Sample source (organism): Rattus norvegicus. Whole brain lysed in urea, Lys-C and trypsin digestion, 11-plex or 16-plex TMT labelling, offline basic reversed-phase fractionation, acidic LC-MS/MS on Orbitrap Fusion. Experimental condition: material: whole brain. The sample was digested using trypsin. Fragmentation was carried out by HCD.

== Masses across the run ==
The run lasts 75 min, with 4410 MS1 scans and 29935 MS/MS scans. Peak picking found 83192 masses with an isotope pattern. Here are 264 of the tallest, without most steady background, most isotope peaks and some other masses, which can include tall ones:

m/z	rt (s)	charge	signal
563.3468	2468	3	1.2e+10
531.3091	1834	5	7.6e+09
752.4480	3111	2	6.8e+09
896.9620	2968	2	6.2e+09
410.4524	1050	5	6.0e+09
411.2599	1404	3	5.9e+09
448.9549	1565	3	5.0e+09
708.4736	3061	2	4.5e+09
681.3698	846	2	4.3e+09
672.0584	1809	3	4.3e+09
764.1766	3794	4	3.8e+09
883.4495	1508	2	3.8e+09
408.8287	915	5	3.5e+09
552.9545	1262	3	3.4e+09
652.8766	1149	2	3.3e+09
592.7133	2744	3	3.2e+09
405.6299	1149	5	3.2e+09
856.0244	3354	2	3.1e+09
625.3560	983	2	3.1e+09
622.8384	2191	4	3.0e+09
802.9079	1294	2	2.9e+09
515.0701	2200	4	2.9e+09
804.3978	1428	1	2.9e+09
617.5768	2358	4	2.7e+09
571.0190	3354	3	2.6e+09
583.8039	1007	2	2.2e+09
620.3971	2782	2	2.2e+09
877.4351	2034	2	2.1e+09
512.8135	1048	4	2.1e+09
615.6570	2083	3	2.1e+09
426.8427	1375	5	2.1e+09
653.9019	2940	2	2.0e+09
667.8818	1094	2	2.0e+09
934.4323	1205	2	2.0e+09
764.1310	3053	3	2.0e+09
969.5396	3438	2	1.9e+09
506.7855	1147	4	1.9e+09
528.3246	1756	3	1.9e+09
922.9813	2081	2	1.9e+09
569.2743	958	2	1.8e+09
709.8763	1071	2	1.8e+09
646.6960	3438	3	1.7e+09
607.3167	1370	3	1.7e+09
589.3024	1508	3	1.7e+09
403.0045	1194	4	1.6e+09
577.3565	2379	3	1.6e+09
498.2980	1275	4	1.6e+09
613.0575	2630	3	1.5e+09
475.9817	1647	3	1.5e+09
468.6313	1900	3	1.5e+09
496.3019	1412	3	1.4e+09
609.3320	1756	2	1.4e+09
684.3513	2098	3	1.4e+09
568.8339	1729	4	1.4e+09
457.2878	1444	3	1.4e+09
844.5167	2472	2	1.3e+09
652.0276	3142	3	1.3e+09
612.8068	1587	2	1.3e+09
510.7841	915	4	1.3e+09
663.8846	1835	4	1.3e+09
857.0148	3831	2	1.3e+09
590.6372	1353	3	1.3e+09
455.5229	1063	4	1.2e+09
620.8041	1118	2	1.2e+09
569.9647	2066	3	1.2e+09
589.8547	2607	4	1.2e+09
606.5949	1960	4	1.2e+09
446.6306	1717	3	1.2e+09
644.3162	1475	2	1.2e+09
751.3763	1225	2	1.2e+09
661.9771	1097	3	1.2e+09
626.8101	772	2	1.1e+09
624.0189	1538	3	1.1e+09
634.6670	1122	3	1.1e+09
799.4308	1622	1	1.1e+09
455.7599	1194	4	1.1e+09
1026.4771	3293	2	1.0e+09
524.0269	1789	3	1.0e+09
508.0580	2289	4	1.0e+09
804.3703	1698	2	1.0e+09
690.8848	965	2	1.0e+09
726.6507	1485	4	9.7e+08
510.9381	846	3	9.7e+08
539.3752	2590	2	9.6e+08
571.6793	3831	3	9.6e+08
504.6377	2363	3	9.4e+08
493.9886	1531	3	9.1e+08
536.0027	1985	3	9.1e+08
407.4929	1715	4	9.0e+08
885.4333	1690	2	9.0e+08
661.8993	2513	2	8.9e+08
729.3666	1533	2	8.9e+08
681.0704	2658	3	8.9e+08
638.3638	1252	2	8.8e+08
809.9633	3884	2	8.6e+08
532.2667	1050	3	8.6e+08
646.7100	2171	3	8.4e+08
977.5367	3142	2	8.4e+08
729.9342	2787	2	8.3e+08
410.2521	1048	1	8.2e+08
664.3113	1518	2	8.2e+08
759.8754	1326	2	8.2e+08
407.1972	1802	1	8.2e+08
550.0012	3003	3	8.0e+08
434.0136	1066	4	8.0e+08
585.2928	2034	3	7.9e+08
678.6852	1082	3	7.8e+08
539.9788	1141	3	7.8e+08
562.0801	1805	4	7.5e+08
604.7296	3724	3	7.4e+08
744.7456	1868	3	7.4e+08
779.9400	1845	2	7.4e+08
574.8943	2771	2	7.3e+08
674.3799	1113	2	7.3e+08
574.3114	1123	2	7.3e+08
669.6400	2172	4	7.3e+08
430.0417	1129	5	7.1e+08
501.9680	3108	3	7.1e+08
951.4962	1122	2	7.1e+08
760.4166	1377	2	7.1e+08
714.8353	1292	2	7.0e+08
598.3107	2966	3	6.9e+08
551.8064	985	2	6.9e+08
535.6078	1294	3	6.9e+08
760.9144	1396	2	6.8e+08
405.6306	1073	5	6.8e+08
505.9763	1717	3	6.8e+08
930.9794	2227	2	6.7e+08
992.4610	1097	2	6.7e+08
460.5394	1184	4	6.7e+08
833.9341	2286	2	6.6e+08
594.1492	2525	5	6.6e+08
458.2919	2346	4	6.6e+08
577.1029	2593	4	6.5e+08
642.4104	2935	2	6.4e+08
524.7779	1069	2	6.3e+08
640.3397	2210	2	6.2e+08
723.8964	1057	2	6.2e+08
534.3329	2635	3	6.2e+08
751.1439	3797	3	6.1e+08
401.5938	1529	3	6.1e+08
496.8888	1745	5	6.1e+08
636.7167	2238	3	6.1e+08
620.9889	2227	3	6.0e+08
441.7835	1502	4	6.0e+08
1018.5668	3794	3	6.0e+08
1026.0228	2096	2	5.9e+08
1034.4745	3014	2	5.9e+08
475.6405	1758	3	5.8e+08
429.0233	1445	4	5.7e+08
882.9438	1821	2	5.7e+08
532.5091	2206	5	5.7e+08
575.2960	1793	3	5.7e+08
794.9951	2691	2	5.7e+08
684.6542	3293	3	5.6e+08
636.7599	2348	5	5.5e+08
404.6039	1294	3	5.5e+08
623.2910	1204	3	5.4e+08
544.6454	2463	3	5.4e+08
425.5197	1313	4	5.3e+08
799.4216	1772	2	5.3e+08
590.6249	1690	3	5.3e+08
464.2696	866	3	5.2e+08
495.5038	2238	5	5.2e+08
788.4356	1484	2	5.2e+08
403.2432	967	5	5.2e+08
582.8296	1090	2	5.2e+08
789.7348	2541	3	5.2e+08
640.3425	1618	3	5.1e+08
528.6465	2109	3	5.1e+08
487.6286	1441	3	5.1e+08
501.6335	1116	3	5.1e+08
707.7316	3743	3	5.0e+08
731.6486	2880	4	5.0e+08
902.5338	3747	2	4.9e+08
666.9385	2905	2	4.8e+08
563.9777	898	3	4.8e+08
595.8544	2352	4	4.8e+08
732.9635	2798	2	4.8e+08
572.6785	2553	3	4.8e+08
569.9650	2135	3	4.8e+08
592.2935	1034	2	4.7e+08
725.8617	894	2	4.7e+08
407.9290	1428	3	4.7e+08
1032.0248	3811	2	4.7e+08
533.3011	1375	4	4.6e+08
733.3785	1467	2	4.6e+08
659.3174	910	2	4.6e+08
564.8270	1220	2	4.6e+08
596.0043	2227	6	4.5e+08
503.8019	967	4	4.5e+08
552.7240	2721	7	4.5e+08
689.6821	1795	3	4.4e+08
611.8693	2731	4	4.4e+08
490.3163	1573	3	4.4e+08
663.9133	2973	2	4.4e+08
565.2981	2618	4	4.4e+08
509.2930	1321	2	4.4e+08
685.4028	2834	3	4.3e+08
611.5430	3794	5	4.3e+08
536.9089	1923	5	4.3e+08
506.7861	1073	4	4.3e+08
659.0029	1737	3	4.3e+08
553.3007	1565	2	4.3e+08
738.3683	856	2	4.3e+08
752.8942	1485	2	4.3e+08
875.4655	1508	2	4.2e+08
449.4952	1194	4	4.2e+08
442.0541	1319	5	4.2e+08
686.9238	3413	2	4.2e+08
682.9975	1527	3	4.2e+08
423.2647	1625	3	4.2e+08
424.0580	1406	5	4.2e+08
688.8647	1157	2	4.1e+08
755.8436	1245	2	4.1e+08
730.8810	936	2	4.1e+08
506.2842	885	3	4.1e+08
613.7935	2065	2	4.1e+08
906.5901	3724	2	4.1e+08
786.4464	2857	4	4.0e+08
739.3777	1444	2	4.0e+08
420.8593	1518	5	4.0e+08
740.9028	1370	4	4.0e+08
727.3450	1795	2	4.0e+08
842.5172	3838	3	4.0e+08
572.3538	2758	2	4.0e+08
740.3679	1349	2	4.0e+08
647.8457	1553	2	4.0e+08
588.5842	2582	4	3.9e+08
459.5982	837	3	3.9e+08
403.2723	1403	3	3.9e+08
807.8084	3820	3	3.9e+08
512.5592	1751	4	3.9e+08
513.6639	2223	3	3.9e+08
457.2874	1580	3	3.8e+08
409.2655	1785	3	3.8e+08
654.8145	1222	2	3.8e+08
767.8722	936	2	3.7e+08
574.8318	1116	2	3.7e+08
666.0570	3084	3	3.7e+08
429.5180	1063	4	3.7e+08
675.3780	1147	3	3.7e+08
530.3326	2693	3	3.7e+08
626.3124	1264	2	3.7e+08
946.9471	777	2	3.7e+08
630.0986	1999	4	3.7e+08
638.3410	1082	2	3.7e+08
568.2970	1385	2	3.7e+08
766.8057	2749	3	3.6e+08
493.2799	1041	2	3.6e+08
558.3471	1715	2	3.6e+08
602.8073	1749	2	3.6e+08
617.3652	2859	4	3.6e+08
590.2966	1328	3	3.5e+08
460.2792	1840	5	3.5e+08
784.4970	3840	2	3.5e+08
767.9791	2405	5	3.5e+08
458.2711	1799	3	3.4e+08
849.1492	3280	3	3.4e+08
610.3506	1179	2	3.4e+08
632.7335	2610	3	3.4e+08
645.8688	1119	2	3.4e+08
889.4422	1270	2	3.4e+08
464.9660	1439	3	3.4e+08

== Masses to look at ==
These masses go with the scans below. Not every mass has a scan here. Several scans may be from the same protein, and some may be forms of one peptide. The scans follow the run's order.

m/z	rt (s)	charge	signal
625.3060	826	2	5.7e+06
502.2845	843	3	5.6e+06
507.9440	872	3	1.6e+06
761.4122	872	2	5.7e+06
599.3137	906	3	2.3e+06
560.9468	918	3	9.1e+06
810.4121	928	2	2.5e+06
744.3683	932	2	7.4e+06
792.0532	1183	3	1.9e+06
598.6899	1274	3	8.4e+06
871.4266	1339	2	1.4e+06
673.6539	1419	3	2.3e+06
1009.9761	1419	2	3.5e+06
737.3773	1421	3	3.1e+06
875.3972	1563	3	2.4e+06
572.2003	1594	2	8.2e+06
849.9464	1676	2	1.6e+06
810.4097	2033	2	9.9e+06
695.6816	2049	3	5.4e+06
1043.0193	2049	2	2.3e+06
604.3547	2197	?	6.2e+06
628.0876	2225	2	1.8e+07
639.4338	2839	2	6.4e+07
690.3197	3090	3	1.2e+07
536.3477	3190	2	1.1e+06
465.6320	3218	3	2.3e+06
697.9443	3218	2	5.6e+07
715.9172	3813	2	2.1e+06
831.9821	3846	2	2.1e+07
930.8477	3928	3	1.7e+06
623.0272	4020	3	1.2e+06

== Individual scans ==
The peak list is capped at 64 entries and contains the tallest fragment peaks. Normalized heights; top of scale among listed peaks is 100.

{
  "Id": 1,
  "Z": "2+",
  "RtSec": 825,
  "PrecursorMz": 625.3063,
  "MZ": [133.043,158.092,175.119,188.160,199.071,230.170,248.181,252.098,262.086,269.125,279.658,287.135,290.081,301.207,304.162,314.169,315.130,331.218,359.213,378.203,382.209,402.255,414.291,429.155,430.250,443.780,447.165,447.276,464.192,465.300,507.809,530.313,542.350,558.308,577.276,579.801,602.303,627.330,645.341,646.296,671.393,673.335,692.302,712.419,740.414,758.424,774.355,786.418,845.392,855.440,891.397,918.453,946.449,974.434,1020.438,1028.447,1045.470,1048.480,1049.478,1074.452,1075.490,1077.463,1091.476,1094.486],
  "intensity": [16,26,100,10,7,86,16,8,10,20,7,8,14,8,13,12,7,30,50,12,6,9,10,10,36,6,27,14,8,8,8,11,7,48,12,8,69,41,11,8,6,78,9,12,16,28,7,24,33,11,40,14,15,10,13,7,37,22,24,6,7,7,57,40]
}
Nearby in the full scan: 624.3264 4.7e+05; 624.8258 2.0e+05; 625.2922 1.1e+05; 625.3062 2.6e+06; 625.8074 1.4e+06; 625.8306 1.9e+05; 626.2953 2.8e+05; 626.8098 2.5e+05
Peak annotations:
* 175.119 = y1
* 301.207 = b1
* 414.291 = b2
* 542.350 = b3
* 671.393 = b4
* 1075.490 = b7
* 158.092 = y1-NH3
* 133.043 = imm. C(cam)
* 230.170 = cleaved tag
Peptide: [+229.1629]-ALQEEC[+57.0215]DR
How sure: 0.70
Source protein: Mediator of RNA polymerase II transcription subunit 22 (Med22, A0JPN6), if the peptide is right

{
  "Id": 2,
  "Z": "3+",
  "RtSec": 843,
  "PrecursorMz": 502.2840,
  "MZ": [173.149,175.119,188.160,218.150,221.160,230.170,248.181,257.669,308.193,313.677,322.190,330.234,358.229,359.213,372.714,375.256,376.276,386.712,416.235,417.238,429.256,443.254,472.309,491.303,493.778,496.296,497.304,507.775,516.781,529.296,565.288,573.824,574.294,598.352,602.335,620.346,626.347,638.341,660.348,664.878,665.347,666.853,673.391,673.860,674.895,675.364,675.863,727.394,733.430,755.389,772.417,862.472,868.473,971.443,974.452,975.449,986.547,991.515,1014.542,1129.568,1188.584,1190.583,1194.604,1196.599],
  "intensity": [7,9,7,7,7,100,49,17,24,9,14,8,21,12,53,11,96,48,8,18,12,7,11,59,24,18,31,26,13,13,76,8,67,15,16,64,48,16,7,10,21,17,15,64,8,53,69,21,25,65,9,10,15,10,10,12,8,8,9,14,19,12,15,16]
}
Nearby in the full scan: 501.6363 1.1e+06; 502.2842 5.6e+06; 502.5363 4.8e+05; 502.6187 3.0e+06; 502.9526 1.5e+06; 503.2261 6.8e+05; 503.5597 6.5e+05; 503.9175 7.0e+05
Peak annotations:
* 376.276 = y1
* 491.303 = y2
* 620.346 = y3
* 733.430 = y4
* 862.472 = y5
* 991.515 = y6
* 358.229 = b1
* 257.669 = b2++
* 322.190 = b3++
* 772.417 = b4
* 386.712 = b4++
* 443.254 = b5++
* 1014.542 = b6
* 507.775 = b6++
* 1129.568 = b7
* 565.288 = b7++
* 602.335 = y3-H2O
* 497.304 = b2-NH3
* 626.347 = b3-NH3
* 313.677 = b3-NH3++
* 755.389 = b4-NH3
* 868.473 = b5-NH3
* 330.234 = a1
* 986.547 = a6
* 230.170 = cleaved tag
Peptide: [+229.1629]-QREELEDK[+229.1629]
How sure: 0.99
Source protein: Leucine zipper putative tumor suppressor 3 (Lzts3, Q8K1Q4)

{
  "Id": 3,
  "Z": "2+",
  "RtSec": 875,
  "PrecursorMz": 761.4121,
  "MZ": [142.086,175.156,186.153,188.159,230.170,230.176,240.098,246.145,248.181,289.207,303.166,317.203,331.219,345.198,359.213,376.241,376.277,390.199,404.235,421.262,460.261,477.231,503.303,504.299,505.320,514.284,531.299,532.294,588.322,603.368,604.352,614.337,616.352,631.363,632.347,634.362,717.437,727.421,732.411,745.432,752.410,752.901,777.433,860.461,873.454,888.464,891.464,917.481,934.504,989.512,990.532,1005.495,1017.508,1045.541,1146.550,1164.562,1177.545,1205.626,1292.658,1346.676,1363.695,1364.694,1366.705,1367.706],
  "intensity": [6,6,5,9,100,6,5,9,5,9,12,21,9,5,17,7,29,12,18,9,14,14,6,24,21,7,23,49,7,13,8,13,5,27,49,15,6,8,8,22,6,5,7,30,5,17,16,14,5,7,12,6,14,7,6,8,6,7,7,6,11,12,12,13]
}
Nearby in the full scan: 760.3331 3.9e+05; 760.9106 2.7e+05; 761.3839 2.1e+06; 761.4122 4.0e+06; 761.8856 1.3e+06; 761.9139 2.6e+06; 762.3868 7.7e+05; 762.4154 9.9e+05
Peak annotations:
* 376.277 = y1
* 505.320 = y2
* 634.362 = y3
* 891.464 = y5
* 990.532 = y6
* 1205.626 = y8
* 317.203 = b1
* 404.235 = b2
* 532.294 = b3
* 631.363 = b4
* 888.464 = b6
* 1017.508 = b7
* 1146.550 = b8
* 616.352 = y3-H2O
* 873.454 = y5-H2O
* 514.284 = b3-H2O
* 614.337 = b4-NH3
* 289.207 = a1
* 376.241 = a2
* 504.299 = a3
* 603.368 = a4
* 989.512 = a7
* 752.410 = precursor-H2O++
* 752.901 = precursor-NH3++
* 230.170 = cleaved tag
Peptide: [+229.1629]-SSQVEQEEK[+229.1629]
How sure: 0.99
Source protein: Neuropilin and tolloid-like protein 2 (Neto2, C6K2K4)

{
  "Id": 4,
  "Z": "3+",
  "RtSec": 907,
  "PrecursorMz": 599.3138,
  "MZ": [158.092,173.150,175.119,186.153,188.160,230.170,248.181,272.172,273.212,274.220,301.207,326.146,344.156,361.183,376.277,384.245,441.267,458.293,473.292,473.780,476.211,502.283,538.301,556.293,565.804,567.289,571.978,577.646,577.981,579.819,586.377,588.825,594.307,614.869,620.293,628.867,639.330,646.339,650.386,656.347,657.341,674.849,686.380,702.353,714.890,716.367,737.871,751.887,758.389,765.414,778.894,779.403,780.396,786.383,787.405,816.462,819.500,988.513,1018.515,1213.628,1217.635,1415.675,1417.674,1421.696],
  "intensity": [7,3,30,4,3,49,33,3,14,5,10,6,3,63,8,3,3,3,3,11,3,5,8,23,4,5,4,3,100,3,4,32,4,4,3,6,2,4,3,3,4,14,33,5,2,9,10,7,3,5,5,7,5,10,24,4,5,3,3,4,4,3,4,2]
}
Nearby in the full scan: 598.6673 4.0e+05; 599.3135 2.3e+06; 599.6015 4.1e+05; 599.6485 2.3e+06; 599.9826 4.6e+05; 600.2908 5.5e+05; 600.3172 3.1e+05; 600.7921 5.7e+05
Peak annotations:
* 175.119 = y1
* 361.183 = y3
* 476.211 = y4
* 473.780 = y6++
* 538.301 = y7++
* 588.825 = y8++
* 646.339 = y9++
* 674.849 = y10++
* 301.207 = b1
* 620.293 = b4
* 158.092 = y1-NH3
* 344.156 = y3-NH3
* 579.819 = y8-H2O++
* 384.245 = b2-CH4SO
* 441.267 = b3-CH4SO
* 556.293 = b4-CH4SO
* 657.341 = b5-CH4SO
* 786.383 = b6-CH4SO
* 273.212 = a1
* 577.981 = precursor-CH4SO+++
* 586.377 = int. IK[+229.1629]D
* 230.170 = cleaved tag
Peptide: [+229.1629]-AM[+15.9949]GDTEIK[+229.1629]DGER
How sure: 0.99
Source protein: Coatomer subunit beta' (Copb2, O35142)

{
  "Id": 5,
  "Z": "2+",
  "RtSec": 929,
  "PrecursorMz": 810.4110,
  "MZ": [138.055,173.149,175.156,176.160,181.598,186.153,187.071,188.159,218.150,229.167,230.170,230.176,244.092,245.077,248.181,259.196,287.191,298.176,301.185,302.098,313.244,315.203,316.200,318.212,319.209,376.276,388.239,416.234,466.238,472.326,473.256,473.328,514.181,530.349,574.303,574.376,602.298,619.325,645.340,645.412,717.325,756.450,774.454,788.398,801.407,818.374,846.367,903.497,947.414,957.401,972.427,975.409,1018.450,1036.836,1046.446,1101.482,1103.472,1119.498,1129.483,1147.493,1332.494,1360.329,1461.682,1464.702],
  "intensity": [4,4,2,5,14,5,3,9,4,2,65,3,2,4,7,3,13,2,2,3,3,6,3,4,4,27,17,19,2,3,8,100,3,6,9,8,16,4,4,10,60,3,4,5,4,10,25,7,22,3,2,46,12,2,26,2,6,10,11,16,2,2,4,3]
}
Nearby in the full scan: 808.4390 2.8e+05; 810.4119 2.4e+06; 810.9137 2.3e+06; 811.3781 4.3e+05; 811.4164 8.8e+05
Peak annotations:
* 376.276 = y1
* 473.328 = y2
* 574.376 = y3
* 645.412 = y4
* 774.454 = y5
* 903.497 = y6
* 287.191 = b1
* 416.234 = b2
* 473.256 = b3
* 602.298 = b4
* 717.325 = b5
* 846.367 = b6
* 975.409 = b7
* 1046.446 = b8
* 1147.493 = b9
* 756.450 = y5-H2O
* 957.401 = b7-H2O
* 1129.483 = b9-H2O
* 259.196 = a1
* 388.239 = a2
* 574.303 = a4
* 818.374 = a6
* 947.414 = a7
* 1018.450 = a8
* 1119.498 = a9
* 801.407 = precursor-H2O++
* 187.071 = int. EG
* 245.077 = int. ED
* 302.098 = int. GED
* 230.170 = cleaved tag
Peptide: [+229.1629]-GEGEDEEATPK[+229.1629]
How sure: 0.99
Source protein: a variant or close relative of Reticulon-1 (Rtn1, Q64548)

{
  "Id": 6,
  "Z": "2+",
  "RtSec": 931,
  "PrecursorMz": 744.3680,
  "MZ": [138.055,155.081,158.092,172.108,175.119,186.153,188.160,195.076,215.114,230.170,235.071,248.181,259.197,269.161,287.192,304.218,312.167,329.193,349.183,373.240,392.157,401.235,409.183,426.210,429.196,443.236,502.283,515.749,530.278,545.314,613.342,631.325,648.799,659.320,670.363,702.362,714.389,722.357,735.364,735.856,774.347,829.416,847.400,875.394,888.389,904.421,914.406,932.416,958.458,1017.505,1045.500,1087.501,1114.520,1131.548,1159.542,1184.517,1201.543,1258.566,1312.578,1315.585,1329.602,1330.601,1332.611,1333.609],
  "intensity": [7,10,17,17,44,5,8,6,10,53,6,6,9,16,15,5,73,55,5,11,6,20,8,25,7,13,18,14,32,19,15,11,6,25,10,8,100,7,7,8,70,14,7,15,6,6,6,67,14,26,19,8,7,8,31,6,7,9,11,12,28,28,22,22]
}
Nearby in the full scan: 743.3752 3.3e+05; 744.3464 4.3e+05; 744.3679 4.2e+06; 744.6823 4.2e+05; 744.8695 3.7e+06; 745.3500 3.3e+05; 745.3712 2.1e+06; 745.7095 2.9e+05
Peak annotations:
* 175.119 = y1
* 329.193 = y3
* 443.236 = y4
* 613.342 = y6
* 714.389 = y7
* 829.416 = y8
* 958.458 = y9
* 1087.501 = y10
* 1201.543 = y11
* 287.192 = b1
* 401.235 = b2
* 530.278 = b3
* 659.320 = b4
* 774.347 = b5
* 875.394 = b6
* 932.416 = b7
* 1045.500 = b8
* 1159.542 = b9
* 158.092 = y1-NH3
* 215.114 = y2-NH3
* 312.167 = y3-NH3
* 426.210 = y4-NH3
* 349.183 = y7-NH3++
* 1184.517 = y11-NH3
* 914.406 = b7-H2O
* 259.197 = a1
* 373.240 = a2
* 502.283 = a3
* 631.325 = a4
* 847.400 = a6
* 904.421 = a7
* 1017.505 = a8
* 1131.548 = a9
* 735.364 = precursor-H2O++
* 735.856 = precursor-NH3++
* 155.081 = int. PG
* 230.170 = cleaved tag
Peptide: [+229.1629]-GNEEDTGLNPGR
How sure: 0.99
Source protein: Receptor-type tyrosine-protein phosphatase zeta (Ptprz1, Q62656)

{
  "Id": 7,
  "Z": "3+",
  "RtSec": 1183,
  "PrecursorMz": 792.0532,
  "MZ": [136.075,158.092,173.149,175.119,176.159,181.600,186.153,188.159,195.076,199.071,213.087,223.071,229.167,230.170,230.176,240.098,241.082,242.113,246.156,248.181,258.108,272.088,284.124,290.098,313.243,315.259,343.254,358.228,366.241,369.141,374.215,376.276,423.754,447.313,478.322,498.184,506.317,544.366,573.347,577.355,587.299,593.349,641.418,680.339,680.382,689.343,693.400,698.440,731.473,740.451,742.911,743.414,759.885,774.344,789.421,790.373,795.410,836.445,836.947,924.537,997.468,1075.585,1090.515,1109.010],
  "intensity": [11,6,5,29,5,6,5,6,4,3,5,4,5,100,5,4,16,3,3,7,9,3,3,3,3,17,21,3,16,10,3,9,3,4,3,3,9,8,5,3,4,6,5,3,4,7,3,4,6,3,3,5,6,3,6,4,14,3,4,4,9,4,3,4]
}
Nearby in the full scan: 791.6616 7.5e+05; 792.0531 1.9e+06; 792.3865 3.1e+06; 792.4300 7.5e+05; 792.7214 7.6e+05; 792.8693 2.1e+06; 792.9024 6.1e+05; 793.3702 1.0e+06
Peak annotations:
* 175.119 = y1
* 374.215 = y3
* 731.473 = y4
* 366.241 = y4++
* 423.754 = y5++
* 689.343 = y10++
* 790.373 = y12++
* 343.254 = b1
* 506.317 = b2
* 593.349 = b3
* 680.382 = b4
* 795.410 = b5
* 997.468 = b7
* 158.092 = y1-NH3
* 680.339 = y10-H2O++
* 315.259 = a1
* 478.322 = a2
* 272.088 = int. SSD-H2O
* 290.098 = int. SSD
* 136.075 = imm. Y
* 230.170 = cleaved tag
Peptide: [+229.1629]-IYSSDSDEGSEEDK[+229.1629]AQR
How sure: 0.99
Source protein: RNA polymerase-associated protein LEO1 (Leo1, Q641X2)

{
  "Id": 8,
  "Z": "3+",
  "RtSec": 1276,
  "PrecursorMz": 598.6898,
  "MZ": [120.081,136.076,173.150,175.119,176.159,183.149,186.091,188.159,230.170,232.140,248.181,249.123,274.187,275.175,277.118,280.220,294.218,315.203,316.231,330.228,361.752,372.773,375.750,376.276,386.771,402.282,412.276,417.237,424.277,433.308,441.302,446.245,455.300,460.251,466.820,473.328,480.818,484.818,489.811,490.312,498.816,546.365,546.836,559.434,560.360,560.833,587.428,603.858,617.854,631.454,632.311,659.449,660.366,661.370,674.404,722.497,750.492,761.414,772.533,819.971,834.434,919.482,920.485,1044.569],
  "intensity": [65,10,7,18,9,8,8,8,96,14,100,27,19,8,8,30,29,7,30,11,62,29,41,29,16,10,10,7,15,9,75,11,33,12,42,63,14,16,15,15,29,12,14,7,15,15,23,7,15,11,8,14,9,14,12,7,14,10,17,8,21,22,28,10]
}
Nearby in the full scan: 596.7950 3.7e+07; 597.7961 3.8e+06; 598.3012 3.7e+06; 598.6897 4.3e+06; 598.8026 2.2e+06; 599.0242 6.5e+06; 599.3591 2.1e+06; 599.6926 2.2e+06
Peak annotations:
* 376.276 = y1
* 473.328 = y2
* 560.360 = y3
* 674.404 = y4
* 834.434 = y5
* 1044.569 = y7
* 587.428 = b1
* 294.218 = b1++
* 750.492 = b2
* 375.750 = b2++
* 424.277 = b3++
* 480.818 = b4++
* 560.833 = b5++
* 617.854 = b6++
* 661.370 = b7++
* 559.434 = a1
* 722.497 = a2
* 136.076 = imm. Y
* 230.170 = cleaved tag
Peptide: [+229.1629]-K[+229.1629]YPIC[+57.0215]NSPK[+229.1629]
How sure: 0.99
Source protein: Receptor-type tyrosine-protein phosphatase zeta (Ptprz1, Q62656)

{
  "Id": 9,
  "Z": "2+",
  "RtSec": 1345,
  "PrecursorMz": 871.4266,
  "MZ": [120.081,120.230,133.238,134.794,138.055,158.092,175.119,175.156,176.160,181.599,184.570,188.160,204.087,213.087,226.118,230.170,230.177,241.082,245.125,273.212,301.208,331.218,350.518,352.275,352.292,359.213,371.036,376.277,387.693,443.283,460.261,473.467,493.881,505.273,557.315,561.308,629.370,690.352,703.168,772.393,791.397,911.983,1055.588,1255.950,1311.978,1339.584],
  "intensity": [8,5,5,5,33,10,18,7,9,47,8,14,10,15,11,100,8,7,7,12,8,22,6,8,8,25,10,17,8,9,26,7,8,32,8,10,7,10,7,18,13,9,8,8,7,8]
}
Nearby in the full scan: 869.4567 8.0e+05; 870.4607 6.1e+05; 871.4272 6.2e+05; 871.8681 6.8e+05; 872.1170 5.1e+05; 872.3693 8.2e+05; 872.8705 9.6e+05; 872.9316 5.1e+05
Peak annotations:
* 175.119 = y1
* 505.273 = y5
* 359.213 = b1
* 460.261 = b2
* 561.308 = b3
* 690.352 = b4
* 791.397 = b5
* 158.092 = y1-NH3
* 245.125 = y2-NH3
* 331.218 = a1
* 120.081 = imm. F
* 230.170 = cleaved tag
Peptide: [+229.1629]-ETTETFSPDATASR
How sure: 0.90
Source protein: Receptor-type tyrosine-protein phosphatase zeta (Ptprz1, Q62656)

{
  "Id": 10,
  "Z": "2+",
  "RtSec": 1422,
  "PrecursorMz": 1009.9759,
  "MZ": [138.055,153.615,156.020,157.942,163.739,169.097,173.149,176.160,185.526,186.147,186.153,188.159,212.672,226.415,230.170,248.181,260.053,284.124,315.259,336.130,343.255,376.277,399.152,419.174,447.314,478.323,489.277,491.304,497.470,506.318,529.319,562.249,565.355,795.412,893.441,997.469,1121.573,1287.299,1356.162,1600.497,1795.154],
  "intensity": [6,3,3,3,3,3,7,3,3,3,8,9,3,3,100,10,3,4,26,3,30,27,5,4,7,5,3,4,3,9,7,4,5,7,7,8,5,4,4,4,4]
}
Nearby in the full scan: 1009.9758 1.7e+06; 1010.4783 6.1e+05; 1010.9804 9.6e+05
Against scan 7, this peptide measures about 355.20 Da lighter. Recurring here: that scan's b1, b2, b5 and b7. Shifted by that mass: that scan's y4 to 376.277 (y1 here).
Peak annotations:
* 376.277 = y1
* 491.304 = y2
* 893.441 = y6
* 343.255 = b1
* 506.318 = b2
* 795.412 = b5
* 997.469 = b7
* 315.259 = a1
* 478.323 = a2
* 565.355 = a3
* 230.170 = cleaved tag
Peptide: [+229.1629]-IYSSDSDEGSEEDK[+229.1629]
How sure: 0.99
Source protein: RNA polymerase-associated protein LEO1 (Leo1, Q641X2)

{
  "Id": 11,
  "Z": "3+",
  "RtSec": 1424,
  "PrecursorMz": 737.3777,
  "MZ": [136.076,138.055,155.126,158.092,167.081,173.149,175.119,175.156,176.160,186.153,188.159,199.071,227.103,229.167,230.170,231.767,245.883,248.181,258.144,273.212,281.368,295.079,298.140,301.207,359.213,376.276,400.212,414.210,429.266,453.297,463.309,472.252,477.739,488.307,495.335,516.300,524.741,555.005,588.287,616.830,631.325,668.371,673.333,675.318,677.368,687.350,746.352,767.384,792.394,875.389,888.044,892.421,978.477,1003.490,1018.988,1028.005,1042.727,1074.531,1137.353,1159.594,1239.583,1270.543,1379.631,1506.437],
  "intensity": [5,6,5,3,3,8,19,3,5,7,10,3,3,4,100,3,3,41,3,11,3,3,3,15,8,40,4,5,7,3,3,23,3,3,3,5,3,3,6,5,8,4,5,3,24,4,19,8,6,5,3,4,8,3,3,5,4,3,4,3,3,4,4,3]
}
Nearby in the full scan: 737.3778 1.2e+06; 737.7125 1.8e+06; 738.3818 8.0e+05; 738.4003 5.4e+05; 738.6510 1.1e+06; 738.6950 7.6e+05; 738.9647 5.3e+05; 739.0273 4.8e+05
Peak annotations:
* 376.276 = y1
* 677.368 = y4
* 792.394 = y5
* 978.477 = y6
* 668.371 = y7++
* 301.207 = b1
* 429.266 = b2
* 516.300 = b3
* 631.325 = b4
* 746.352 = b5
* 875.389 = b6
* 616.830 = b7++
* 767.384 = b9++
* 273.212 = a1
* 488.307 = a3
* 230.170 = cleaved tag
Peptide: [+229.1629]-AQSDDEK[+229.1629]WDGEDK[+229.1629]
How sure: 0.99
Source protein: RNA polymerase-associated protein LEO1 (Leo1, Q641X2)

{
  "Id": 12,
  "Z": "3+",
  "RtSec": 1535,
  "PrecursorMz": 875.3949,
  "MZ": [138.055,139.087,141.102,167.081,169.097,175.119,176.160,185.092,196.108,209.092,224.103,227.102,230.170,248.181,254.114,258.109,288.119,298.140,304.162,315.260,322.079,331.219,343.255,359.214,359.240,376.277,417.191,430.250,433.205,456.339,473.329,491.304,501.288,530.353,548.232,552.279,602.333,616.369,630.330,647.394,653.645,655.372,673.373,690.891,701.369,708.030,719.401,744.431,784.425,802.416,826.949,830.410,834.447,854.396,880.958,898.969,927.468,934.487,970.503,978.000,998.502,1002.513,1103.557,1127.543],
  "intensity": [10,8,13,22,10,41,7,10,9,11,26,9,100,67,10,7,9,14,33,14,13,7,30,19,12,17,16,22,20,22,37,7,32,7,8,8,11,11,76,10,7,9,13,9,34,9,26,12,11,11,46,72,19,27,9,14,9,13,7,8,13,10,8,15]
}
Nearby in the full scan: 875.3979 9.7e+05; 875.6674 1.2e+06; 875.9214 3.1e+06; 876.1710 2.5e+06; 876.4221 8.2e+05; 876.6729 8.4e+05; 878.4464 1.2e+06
Peak annotations:
* 175.119 = y1
* 304.162 = y2
* 433.205 = y3
* 548.232 = y4
* 417.191 = y6++
* 343.255 = b1
* 456.339 = b2
* 616.369 = b3
* 744.431 = b4
* 1002.513 = b6
* 1103.557 = b7
* 315.260 = a1
* 230.170 = cleaved tag
Peptide: [+229.1629]-LLC[+57.0215]QEETPEAM[+15.9949]EDERDEER
How sure: 0.99
Source protein: U6 small nuclear RNA (adenine-(43)-N(6))-methyltransferase (Mettl16, D3Z9M1)

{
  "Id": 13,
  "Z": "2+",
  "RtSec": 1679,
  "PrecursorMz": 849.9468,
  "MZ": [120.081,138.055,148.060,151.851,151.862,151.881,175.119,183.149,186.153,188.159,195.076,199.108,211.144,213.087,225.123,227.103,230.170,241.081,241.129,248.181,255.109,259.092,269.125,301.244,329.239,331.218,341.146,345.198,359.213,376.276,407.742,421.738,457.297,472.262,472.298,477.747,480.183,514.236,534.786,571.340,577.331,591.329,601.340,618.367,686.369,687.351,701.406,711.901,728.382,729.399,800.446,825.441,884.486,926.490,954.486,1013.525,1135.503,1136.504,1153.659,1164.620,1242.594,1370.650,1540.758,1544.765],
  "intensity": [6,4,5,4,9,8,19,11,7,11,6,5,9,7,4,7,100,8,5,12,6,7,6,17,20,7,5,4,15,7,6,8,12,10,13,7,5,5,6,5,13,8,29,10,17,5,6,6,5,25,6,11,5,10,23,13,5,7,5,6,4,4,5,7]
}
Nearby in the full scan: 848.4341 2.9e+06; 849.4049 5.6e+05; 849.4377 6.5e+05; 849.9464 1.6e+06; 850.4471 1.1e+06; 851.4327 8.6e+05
Peak annotations:
* 148.060 = y1
* 728.382 = y6
* 1013.525 = y8
* 1242.594 = y11
* 1370.650 = y12
* 329.239 = b1
* 457.297 = b2
* 571.340 = b4
* 686.369 = b5
* 421.738 = b6++
* 534.786 = b8++
* 591.329 = b9++
* 711.901 = b11++
* 259.092 = y2-H2O
* 825.441 = b6-NH3
* 954.486 = b7-NH3
* 477.747 = b7-NH3++
* 1164.620 = b9-NH3
* 301.244 = a1
* 230.170 = cleaved tag
Peptide: [+229.1629]-VQGGDREPLLQEE
How sure: 0.99
Source protein: RING finger protein 112 (Rnf112, O70418)

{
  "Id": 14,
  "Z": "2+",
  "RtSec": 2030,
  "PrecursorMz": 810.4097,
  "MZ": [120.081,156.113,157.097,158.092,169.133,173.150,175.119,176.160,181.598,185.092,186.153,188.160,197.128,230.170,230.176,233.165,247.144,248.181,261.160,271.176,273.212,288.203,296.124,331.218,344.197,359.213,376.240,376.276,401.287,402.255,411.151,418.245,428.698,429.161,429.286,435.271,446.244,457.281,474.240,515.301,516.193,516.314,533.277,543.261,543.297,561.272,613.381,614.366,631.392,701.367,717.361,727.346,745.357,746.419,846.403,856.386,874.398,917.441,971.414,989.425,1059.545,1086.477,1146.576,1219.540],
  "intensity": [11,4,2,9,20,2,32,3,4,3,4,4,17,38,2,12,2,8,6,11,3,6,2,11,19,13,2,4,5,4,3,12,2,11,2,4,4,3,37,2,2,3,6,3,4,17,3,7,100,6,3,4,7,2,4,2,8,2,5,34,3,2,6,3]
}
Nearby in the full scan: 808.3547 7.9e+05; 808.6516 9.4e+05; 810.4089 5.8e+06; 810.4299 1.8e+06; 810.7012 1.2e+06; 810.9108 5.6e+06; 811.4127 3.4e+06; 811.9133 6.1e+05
Peak annotations:
* 175.119 = y1
* 288.203 = y2
* 435.271 = y3
* 631.392 = y5
* 746.419 = y6
* 1059.545 = y9
* 1146.576 = y10
* 359.213 = b1
* 474.240 = b2
* 561.272 = b3
* 745.357 = b5
* 874.398 = b6
* 989.425 = b7
* 1086.477 = b8
* 158.092 = y1-NH3
* 271.176 = y2-NH3
* 418.245 = y3-NH3
* 614.366 = y5-NH3
* 543.261 = b3-H2O
* 727.346 = b5-H2O
* 856.386 = b6-H2O
* 971.414 = b7-H2O
* 331.218 = a1
* 446.244 = a2
* 533.277 = a3
* 717.361 = a5
* 846.403 = a6
* 157.097 = int. SP-CO
* 169.133 = int. PV-CO
* 185.092 = int. SP
* 197.128 = int. PV
* 233.165 = int. FL-CO
* 247.144 = int. VF
* 261.160 = int. FL
* 344.197 = int. PVF
* 429.161 = int. PSED
* 457.281 = int. PVFL
* 120.081 = imm. F
* 230.170 = cleaved tag
Peptide: [+229.1629]-EDSPSEDPVFLR
How sure: 0.99
Source protein: cGMP-dependent protein kinase (Prkg1, A0A8I6A9E8)

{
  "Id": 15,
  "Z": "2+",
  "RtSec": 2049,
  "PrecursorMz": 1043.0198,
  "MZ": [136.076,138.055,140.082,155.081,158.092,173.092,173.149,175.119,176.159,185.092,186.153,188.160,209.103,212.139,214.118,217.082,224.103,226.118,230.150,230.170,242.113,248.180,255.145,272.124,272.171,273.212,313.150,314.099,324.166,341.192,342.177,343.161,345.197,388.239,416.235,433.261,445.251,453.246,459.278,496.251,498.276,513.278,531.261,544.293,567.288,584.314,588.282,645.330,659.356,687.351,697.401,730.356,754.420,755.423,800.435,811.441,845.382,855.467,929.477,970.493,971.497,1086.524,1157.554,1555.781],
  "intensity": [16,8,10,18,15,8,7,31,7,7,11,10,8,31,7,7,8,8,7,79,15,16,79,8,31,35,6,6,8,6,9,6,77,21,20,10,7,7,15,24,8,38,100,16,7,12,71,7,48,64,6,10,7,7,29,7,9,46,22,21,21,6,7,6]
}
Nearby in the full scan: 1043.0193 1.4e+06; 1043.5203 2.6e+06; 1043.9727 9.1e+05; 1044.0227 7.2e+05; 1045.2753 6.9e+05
Peak annotations:
* 175.119 = y1
* 272.171 = y2
* 513.278 = y5
* 584.314 = y6
* 697.401 = y7
* 754.420 = y8
* 855.467 = y9
* 970.493 = y10
* 345.197 = b1
* 416.235 = b2
* 531.261 = b3
* 588.282 = b4
* 687.351 = b5
* 800.435 = b6
* 929.477 = b7
* 158.092 = y1-NH3
* 255.145 = y2-NH3
* 341.192 = y3-H2O
* 342.177 = y3-NH3
* 496.251 = y5-NH3
* 567.288 = y6-NH3
* 388.239 = a2
* 659.356 = a5
* 155.081 = int. PG
* 185.092 = int. SP
* 217.082 = int. DT
* 224.103 = int. PGS-H2O
* 226.118 = int. APG
* 242.113 = int. PGS
* 272.124 = int. DGV
* 313.150 = int. APGS
* 343.161 = int. ADGV
* 230.170 = cleaved tag
* 971.497 = y10 isotope
Peptide: [+229.1629]-DADGVLEADDTGIAPGSPR
How sure: 0.99
Source protein: Receptor-type tyrosine-protein phosphatase zeta (Ptprz1, Q62656)

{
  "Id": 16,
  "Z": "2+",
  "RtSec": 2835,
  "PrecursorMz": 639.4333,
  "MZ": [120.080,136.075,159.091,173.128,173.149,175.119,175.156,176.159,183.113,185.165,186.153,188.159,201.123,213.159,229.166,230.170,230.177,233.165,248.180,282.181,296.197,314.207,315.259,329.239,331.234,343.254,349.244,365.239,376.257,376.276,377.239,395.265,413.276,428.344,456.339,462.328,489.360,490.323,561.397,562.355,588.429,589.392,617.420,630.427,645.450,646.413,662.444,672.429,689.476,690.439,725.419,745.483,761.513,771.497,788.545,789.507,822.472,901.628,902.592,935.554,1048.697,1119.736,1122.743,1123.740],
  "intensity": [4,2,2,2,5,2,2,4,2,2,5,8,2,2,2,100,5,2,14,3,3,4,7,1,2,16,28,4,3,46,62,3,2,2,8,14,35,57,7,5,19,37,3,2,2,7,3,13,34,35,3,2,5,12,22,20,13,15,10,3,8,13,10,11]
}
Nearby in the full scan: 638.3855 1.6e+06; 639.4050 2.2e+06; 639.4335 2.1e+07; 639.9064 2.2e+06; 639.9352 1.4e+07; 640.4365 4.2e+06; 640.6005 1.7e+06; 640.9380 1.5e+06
Peak annotations:
* 376.276 = y1
* 489.360 = y2
* 588.429 = y3
* 689.476 = y4
* 788.545 = y5
* 901.628 = y6
* 377.239 = b1
* 490.323 = b2
* 589.392 = b3
* 690.439 = b4
* 789.507 = b5
* 902.592 = b6
* 672.429 = b4-H2O
* 771.497 = b5-H2O
* 349.244 = a1
* 462.328 = a2
* 561.397 = a3
* 662.444 = a4
* 761.513 = a5
* 630.427 = precursor-H2O++
* 173.128 = int. VT-CO
* 183.113 = int. VT-H2O
* 185.165 = int. LV-CO
* 201.123 = int. VT
* 213.159 = int. LV
* 296.197 = int. LVT-H2O
* 314.207 = int. LVT
* 413.276 = int. LVTV
* 120.080 = imm. F
* 230.170 = cleaved tag
Peptide: [+229.1629]-FLVTVIK[+229.1629]
How sure: 0.99
Source protein: Exportin-1 (Xpo1, Q80U96)

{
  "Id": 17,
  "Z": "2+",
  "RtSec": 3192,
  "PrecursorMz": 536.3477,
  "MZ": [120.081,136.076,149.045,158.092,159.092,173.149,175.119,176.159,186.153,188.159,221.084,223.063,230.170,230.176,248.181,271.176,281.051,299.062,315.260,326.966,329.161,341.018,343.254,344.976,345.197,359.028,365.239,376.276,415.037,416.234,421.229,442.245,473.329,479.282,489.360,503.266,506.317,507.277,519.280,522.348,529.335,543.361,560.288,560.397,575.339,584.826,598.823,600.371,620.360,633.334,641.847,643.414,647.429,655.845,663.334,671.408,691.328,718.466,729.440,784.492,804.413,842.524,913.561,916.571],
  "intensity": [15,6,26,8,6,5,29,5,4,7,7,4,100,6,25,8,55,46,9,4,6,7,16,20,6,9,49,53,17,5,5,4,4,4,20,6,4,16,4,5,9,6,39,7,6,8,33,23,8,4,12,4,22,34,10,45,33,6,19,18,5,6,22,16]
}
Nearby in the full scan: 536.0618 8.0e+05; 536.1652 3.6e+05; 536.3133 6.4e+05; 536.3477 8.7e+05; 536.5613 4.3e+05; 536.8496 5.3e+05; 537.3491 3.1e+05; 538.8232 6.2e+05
Peak annotations:
* 175.119 = y1
* 543.361 = y5
* 729.440 = y6
* 343.254 = b1
* 529.335 = b2
* 600.371 = b3
* 671.408 = b4
* 784.492 = b5
* 158.092 = y1-NH3
* 271.176 = y2-NH3
* 315.260 = a1
* 643.414 = a4
* 159.092 = imm. W
* 230.170 = cleaved tag
Peptide: [+229.1629]-LWAALLR
How sure: 0.99
Source protein: Pseudouridylate synthase 1 homolog (Pus1, Q4KM92)

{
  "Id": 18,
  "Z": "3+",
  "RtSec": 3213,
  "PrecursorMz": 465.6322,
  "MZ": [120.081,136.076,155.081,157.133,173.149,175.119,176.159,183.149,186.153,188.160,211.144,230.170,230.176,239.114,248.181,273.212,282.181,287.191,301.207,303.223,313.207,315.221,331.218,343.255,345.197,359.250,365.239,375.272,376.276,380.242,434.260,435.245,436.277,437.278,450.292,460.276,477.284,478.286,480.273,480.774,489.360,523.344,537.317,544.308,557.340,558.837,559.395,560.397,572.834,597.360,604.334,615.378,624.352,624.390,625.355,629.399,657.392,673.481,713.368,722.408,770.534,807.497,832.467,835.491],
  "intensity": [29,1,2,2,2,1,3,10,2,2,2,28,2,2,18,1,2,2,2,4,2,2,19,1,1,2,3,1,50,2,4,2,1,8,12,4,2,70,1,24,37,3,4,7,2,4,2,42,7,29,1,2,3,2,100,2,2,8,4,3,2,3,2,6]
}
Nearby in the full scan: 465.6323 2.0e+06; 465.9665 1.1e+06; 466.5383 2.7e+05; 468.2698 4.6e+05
Peak annotations:
* 376.276 = y1
* 489.360 = y2
* 560.397 = y3
* 673.481 = y4
* 770.534 = y5
* 331.218 = b1
* 478.286 = b2
* 625.355 = b3
* 722.408 = b4
* 835.491 = b5
* 359.250 = y1-NH3
* 460.276 = b2-H2O
* 303.223 = a1
* 450.292 = a2
* 597.360 = a3
* 807.497 = a5
* 183.149 = int. PL-CO
* 211.144 = int. PL
* 282.181 = int. PLA
* 120.081 = imm. F
* 230.170 = cleaved tag
Peptide: [+229.1629]-TFFPLALK[+229.1629]
How sure: 0.99
Source protein: Zinc finger C2HC domain-containing protein 1A (Zc2hc1a, A0A8I6GA23)

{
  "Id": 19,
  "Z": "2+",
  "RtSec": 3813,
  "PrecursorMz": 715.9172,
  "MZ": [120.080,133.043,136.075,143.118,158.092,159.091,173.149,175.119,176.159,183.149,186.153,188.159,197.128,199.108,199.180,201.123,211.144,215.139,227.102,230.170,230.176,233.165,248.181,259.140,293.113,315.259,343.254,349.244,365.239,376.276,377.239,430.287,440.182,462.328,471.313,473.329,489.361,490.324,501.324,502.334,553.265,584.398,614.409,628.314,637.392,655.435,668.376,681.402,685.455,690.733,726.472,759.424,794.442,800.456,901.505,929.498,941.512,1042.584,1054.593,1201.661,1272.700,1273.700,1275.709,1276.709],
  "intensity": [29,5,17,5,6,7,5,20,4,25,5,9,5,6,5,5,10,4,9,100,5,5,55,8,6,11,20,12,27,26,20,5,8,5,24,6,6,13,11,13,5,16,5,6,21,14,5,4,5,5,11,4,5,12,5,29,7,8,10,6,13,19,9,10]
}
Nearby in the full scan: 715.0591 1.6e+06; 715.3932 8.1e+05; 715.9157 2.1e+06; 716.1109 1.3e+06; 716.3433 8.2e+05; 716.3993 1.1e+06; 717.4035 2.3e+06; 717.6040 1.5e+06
Peak annotations:
* 175.119 = y1
* 502.334 = y4
* 794.442 = y6
* 941.512 = y7
* 1054.593 = y8
* 377.239 = b1
* 490.324 = b2
* 637.392 = b3
* 800.456 = b4
* 929.498 = b5
* 1042.584 = b6
* 158.092 = y1-NH3
* 259.140 = y2-NH3
* 349.244 = a1
* 462.328 = a2
* 901.505 = a5
* 440.182 = int. FYE
* 553.265 = int. IFYE
* 120.080 = imm. F
* 136.075 = imm. Y
* 230.170 = cleaved tag
Peptide: [+229.1629]-FIFYELLTR
How sure: 0.99
Source protein: Dual specificity calcium/calmodulin-dependent 3',5'-cyclic nucleotide phosphodiesterase 1C (Pde1c, Q63421)

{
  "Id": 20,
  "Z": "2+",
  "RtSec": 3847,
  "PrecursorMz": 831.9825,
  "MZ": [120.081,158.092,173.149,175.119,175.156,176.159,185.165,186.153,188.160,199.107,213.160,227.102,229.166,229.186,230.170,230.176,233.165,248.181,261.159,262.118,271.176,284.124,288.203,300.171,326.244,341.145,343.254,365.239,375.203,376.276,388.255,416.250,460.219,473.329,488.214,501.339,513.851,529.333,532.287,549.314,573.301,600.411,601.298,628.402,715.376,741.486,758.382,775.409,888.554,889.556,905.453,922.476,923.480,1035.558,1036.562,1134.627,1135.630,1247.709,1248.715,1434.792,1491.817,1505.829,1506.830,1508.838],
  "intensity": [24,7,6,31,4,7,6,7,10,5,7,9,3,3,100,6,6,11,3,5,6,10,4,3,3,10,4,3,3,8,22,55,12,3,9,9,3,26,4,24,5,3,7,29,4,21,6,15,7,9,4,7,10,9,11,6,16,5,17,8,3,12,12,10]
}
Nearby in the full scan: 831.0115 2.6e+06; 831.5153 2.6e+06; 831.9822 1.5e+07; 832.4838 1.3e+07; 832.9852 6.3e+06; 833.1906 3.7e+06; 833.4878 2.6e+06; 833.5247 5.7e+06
Peak annotations:
* 175.119 = y1
* 288.203 = y2
* 549.314 = y5
* 775.409 = y7
* 922.476 = y8
* 1035.558 = y9
* 1134.627 = y10
* 1247.709 = y11
* 416.250 = b1
* 529.333 = b2
* 628.402 = b3
* 741.486 = b4
* 888.554 = b5
* 158.092 = y1-NH3
* 271.176 = y2-NH3
* 532.287 = y5-NH3
* 758.382 = y7-NH3
* 905.453 = y8-NH3
* 388.255 = a1
* 501.339 = a2
* 600.411 = a3
* 185.165 = int. IV-CO
* 199.107 = int. PE-CO
* 213.160 = int. IV
* 227.102 = int. PE
* 233.165 = int. LF-CO
* 261.159 = int. LF
* 262.118 = int. GGF
* 284.124 = int. PEG
* 326.244 = int. IVL
* 341.145 = int. PEGG
* 375.203 = int. GGFL
* 488.214 = int. PEGGF
* 601.298 = int. PEGGFL
* 120.081 = imm. F
* 230.170 = cleaved tag
* 1036.562 = y9 isotope
Peptide: [+229.1629]-WIVLFPEGGFLR
How sure: 0.99
Source protein: Lysophosphatidylglycerol acyltransferase 1 (Lpgat1, F1LTX8)

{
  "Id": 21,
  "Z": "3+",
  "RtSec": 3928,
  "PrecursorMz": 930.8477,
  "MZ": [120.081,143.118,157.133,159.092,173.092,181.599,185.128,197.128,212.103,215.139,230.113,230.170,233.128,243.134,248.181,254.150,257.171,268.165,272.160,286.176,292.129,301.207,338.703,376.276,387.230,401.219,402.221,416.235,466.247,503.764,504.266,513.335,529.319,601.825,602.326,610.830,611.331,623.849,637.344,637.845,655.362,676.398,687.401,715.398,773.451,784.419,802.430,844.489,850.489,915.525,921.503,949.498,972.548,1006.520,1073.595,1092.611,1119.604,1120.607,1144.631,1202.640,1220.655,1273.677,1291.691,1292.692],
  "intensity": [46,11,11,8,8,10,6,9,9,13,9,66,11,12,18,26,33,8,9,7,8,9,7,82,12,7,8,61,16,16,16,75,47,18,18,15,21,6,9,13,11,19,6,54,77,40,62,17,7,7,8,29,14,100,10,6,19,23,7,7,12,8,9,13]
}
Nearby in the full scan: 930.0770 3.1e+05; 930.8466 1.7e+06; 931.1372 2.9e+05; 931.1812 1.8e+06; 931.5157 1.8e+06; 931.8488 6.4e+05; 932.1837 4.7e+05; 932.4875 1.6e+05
Peak annotations:
* 376.276 = y1
* 513.335 = y2
* 257.171 = y2++
* 676.398 = y3
* 338.703 = y3++
* 773.451 = y4
* 387.230 = y4++
* 844.489 = y5
* 915.525 = y6
* 972.548 = y7
* 1073.595 = y8
* 1144.631 = y9
* 301.207 = b1
* 416.235 = b2
* 529.319 = b3
* 715.398 = b4
* 802.430 = b5
* 949.498 = b6
* 1006.520 = b7
* 1119.604 = b8
* 1220.655 = b9
* 1291.691 = b10
* 784.419 = b5-H2O
* 1202.640 = b9-H2O
* 1273.677 = b10-H2O
* 687.401 = a4
* 921.503 = a6
* 157.133 = int. AI-CO
* 173.092 = int. TA
* 185.128 = int. AI
* 197.128 = int. IT-H2O
* 212.103 = int. ATG-H2O
* 215.139 = int. IT
* 230.113 = int. ATG
* 243.134 = int. IE
* 254.150 = int. GIT-H2O
* 268.165 = int. ITA-H2O
* 272.160 = int. GIT
* 286.176 = int. ITA
* 292.129 = int. SFG
* 120.081 = imm. F
* 159.092 = imm. W
* 230.170 = cleaved tag
* 1120.607 = b8 isotope
* 1292.692 = b10 isotope
Peptide: [+229.1629]-ADIWSFGITAIELATGAAPYHK[+229.1629]
How sure: 0.99
Source protein: Serine/threonine-protein kinase OSR1 (Oxsr1, A0A8I5ZNK2)

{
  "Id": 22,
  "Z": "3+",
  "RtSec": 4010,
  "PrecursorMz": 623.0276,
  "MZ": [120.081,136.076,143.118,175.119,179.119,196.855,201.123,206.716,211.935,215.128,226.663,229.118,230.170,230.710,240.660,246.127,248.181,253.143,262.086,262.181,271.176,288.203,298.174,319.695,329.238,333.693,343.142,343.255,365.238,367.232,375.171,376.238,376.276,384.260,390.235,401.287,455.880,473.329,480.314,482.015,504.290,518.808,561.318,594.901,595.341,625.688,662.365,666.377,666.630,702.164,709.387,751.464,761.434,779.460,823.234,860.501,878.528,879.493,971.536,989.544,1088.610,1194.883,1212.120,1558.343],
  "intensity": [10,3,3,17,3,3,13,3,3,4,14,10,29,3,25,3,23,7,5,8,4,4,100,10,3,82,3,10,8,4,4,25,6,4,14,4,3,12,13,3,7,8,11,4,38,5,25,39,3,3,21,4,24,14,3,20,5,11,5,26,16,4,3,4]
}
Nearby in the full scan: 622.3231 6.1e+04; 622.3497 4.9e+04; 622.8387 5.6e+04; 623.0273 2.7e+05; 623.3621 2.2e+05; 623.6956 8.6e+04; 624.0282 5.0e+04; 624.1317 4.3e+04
Peak annotations:
* 175.119 = y1
* 288.203 = y2
* 401.287 = y3
* 561.318 = y4
* 662.365 = y5
* 761.434 = y6
* 860.501 = y7
* 989.544 = y8
* 1088.610 = y9
* 343.255 = b1
* 480.314 = b2
* 240.660 = b2++
* 595.341 = b3
* 298.174 = b3++
* 666.377 = b4
* 333.693 = b4++
* 779.460 = b5
* 390.235 = b5++
* 878.528 = b6
* 504.290 = b7++
* 271.176 = y2-NH3
* 384.260 = y3-NH3
* 971.536 = y8-H2O
* 751.464 = a5
* 201.123 = int. VT
* 229.118 = int. VE
* 262.086 = int. TC[+57.0215]
* 375.171 = int. TC[+57.0215]L
* 230.170 = cleaved tag
Peptide: [+229.1629]-LHDAIVEVVTC[+57.0215]LLR
How sure: 0.99
Source protein: Dynamin-1-like protein (Dnm1l, O35303)

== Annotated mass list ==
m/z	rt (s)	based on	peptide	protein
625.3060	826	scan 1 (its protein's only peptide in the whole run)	[+229.1629]-ALQEEC[+57.0215]DR (uncertain)	Med22, if the peptide is right (rests on one peptide)
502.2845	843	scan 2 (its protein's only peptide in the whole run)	[+229.1629]-QREELEDK[+229.1629]	Lzts3 (rests on one peptide)
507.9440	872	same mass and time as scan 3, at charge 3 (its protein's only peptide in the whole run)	[+229.1629]-SSQVEQEEK[+229.1629]	Neto2 (rests on one peptide)
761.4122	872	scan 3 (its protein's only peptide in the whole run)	[+229.1629]-SSQVEQEEK[+229.1629]	Neto2 (rests on one peptide)
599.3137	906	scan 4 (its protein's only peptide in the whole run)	[+229.1629]-AM[+15.9949]GDTEIK[+229.1629]DGER	Copb2 (rests on one peptide)
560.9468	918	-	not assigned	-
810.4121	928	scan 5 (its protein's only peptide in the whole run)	[+229.1629]-GEGEDEEATPK[+229.1629]	a variant or close relative of Rtn1 (rests on one peptide)
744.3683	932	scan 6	[+229.1629]-GNEEDTGLNPGR	Ptprz1
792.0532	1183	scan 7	[+229.1629]-IYSSDSDEGSEEDK[+229.1629]AQR	Leo1
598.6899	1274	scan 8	[+229.1629]-K[+229.1629]YPIC[+57.0215]NSPK[+229.1629]	Ptprz1
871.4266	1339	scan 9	[+229.1629]-ETTETFSPDATASR	Ptprz1
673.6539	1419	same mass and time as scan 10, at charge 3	[+229.1629]-IYSSDSDEGSEEDK[+229.1629]	Leo1
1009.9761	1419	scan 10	[+229.1629]-IYSSDSDEGSEEDK[+229.1629]	Leo1
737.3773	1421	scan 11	[+229.1629]-AQSDDEK[+229.1629]WDGEDK[+229.1629]	Leo1
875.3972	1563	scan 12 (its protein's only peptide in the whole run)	[+229.1629]-LLC[+57.0215]QEETPEAM[+15.9949]EDERDEER	Mettl16 (rests on one peptide)
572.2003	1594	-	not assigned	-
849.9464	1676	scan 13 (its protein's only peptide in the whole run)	[+229.1629]-VQGGDREPLLQEE	Rnf112 (rests on one peptide)
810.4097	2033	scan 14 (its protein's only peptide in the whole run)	[+229.1629]-EDSPSEDPVFLR	Prkg1 (rests on one peptide)
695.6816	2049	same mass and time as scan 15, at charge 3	[+229.1629]-DADGVLEADDTGIAPGSPR	Ptprz1
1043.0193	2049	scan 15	[+229.1629]-DADGVLEADDTGIAPGSPR	Ptprz1
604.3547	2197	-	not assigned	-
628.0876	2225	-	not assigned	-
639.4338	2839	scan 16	[+229.1629]-FLVTVIK[+229.1629]	Xpo1
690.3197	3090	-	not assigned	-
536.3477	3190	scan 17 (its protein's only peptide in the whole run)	[+229.1629]-LWAALLR	Pus1 (rests on one peptide)
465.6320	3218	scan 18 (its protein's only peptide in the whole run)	[+229.1629]-TFFPLALK[+229.1629]	Zc2hc1a (rests on one peptide)
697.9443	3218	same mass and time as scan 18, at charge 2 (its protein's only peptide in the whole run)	[+229.1629]-TFFPLALK[+229.1629]	Zc2hc1a (rests on one peptide)
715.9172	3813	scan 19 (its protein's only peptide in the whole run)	[+229.1629]-FIFYELLTR	Pde1c (rests on one peptide)
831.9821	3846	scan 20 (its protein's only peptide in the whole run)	[+229.1629]-WIVLFPEGGFLR	Lpgat1 (rests on one peptide)
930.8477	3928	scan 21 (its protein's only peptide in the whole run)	[+229.1629]-ADIWSFGITAIELATGAAPYHK[+229.1629]	Oxsr1 (rests on one peptide)
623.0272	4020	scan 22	[+229.1629]-LHDAIVEVVTC[+57.0215]LLR	Dnm1l

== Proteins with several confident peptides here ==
- Scans 6, 8, 9 and 15: 4 peptides of Receptor-type tyrosine-protein phosphatase zeta (Ptprz1, Q62656). These scans cover residues 52-60, 436-447, 696-709 and 1578-1596 of its 2316 residues.
- Scans 7, 10 and 11: 3 peptides of RNA polymerase-associated protein LEO1 (Leo1, Q641X2). These scans cover residues 148-160 and 617-633 of its 678 residues.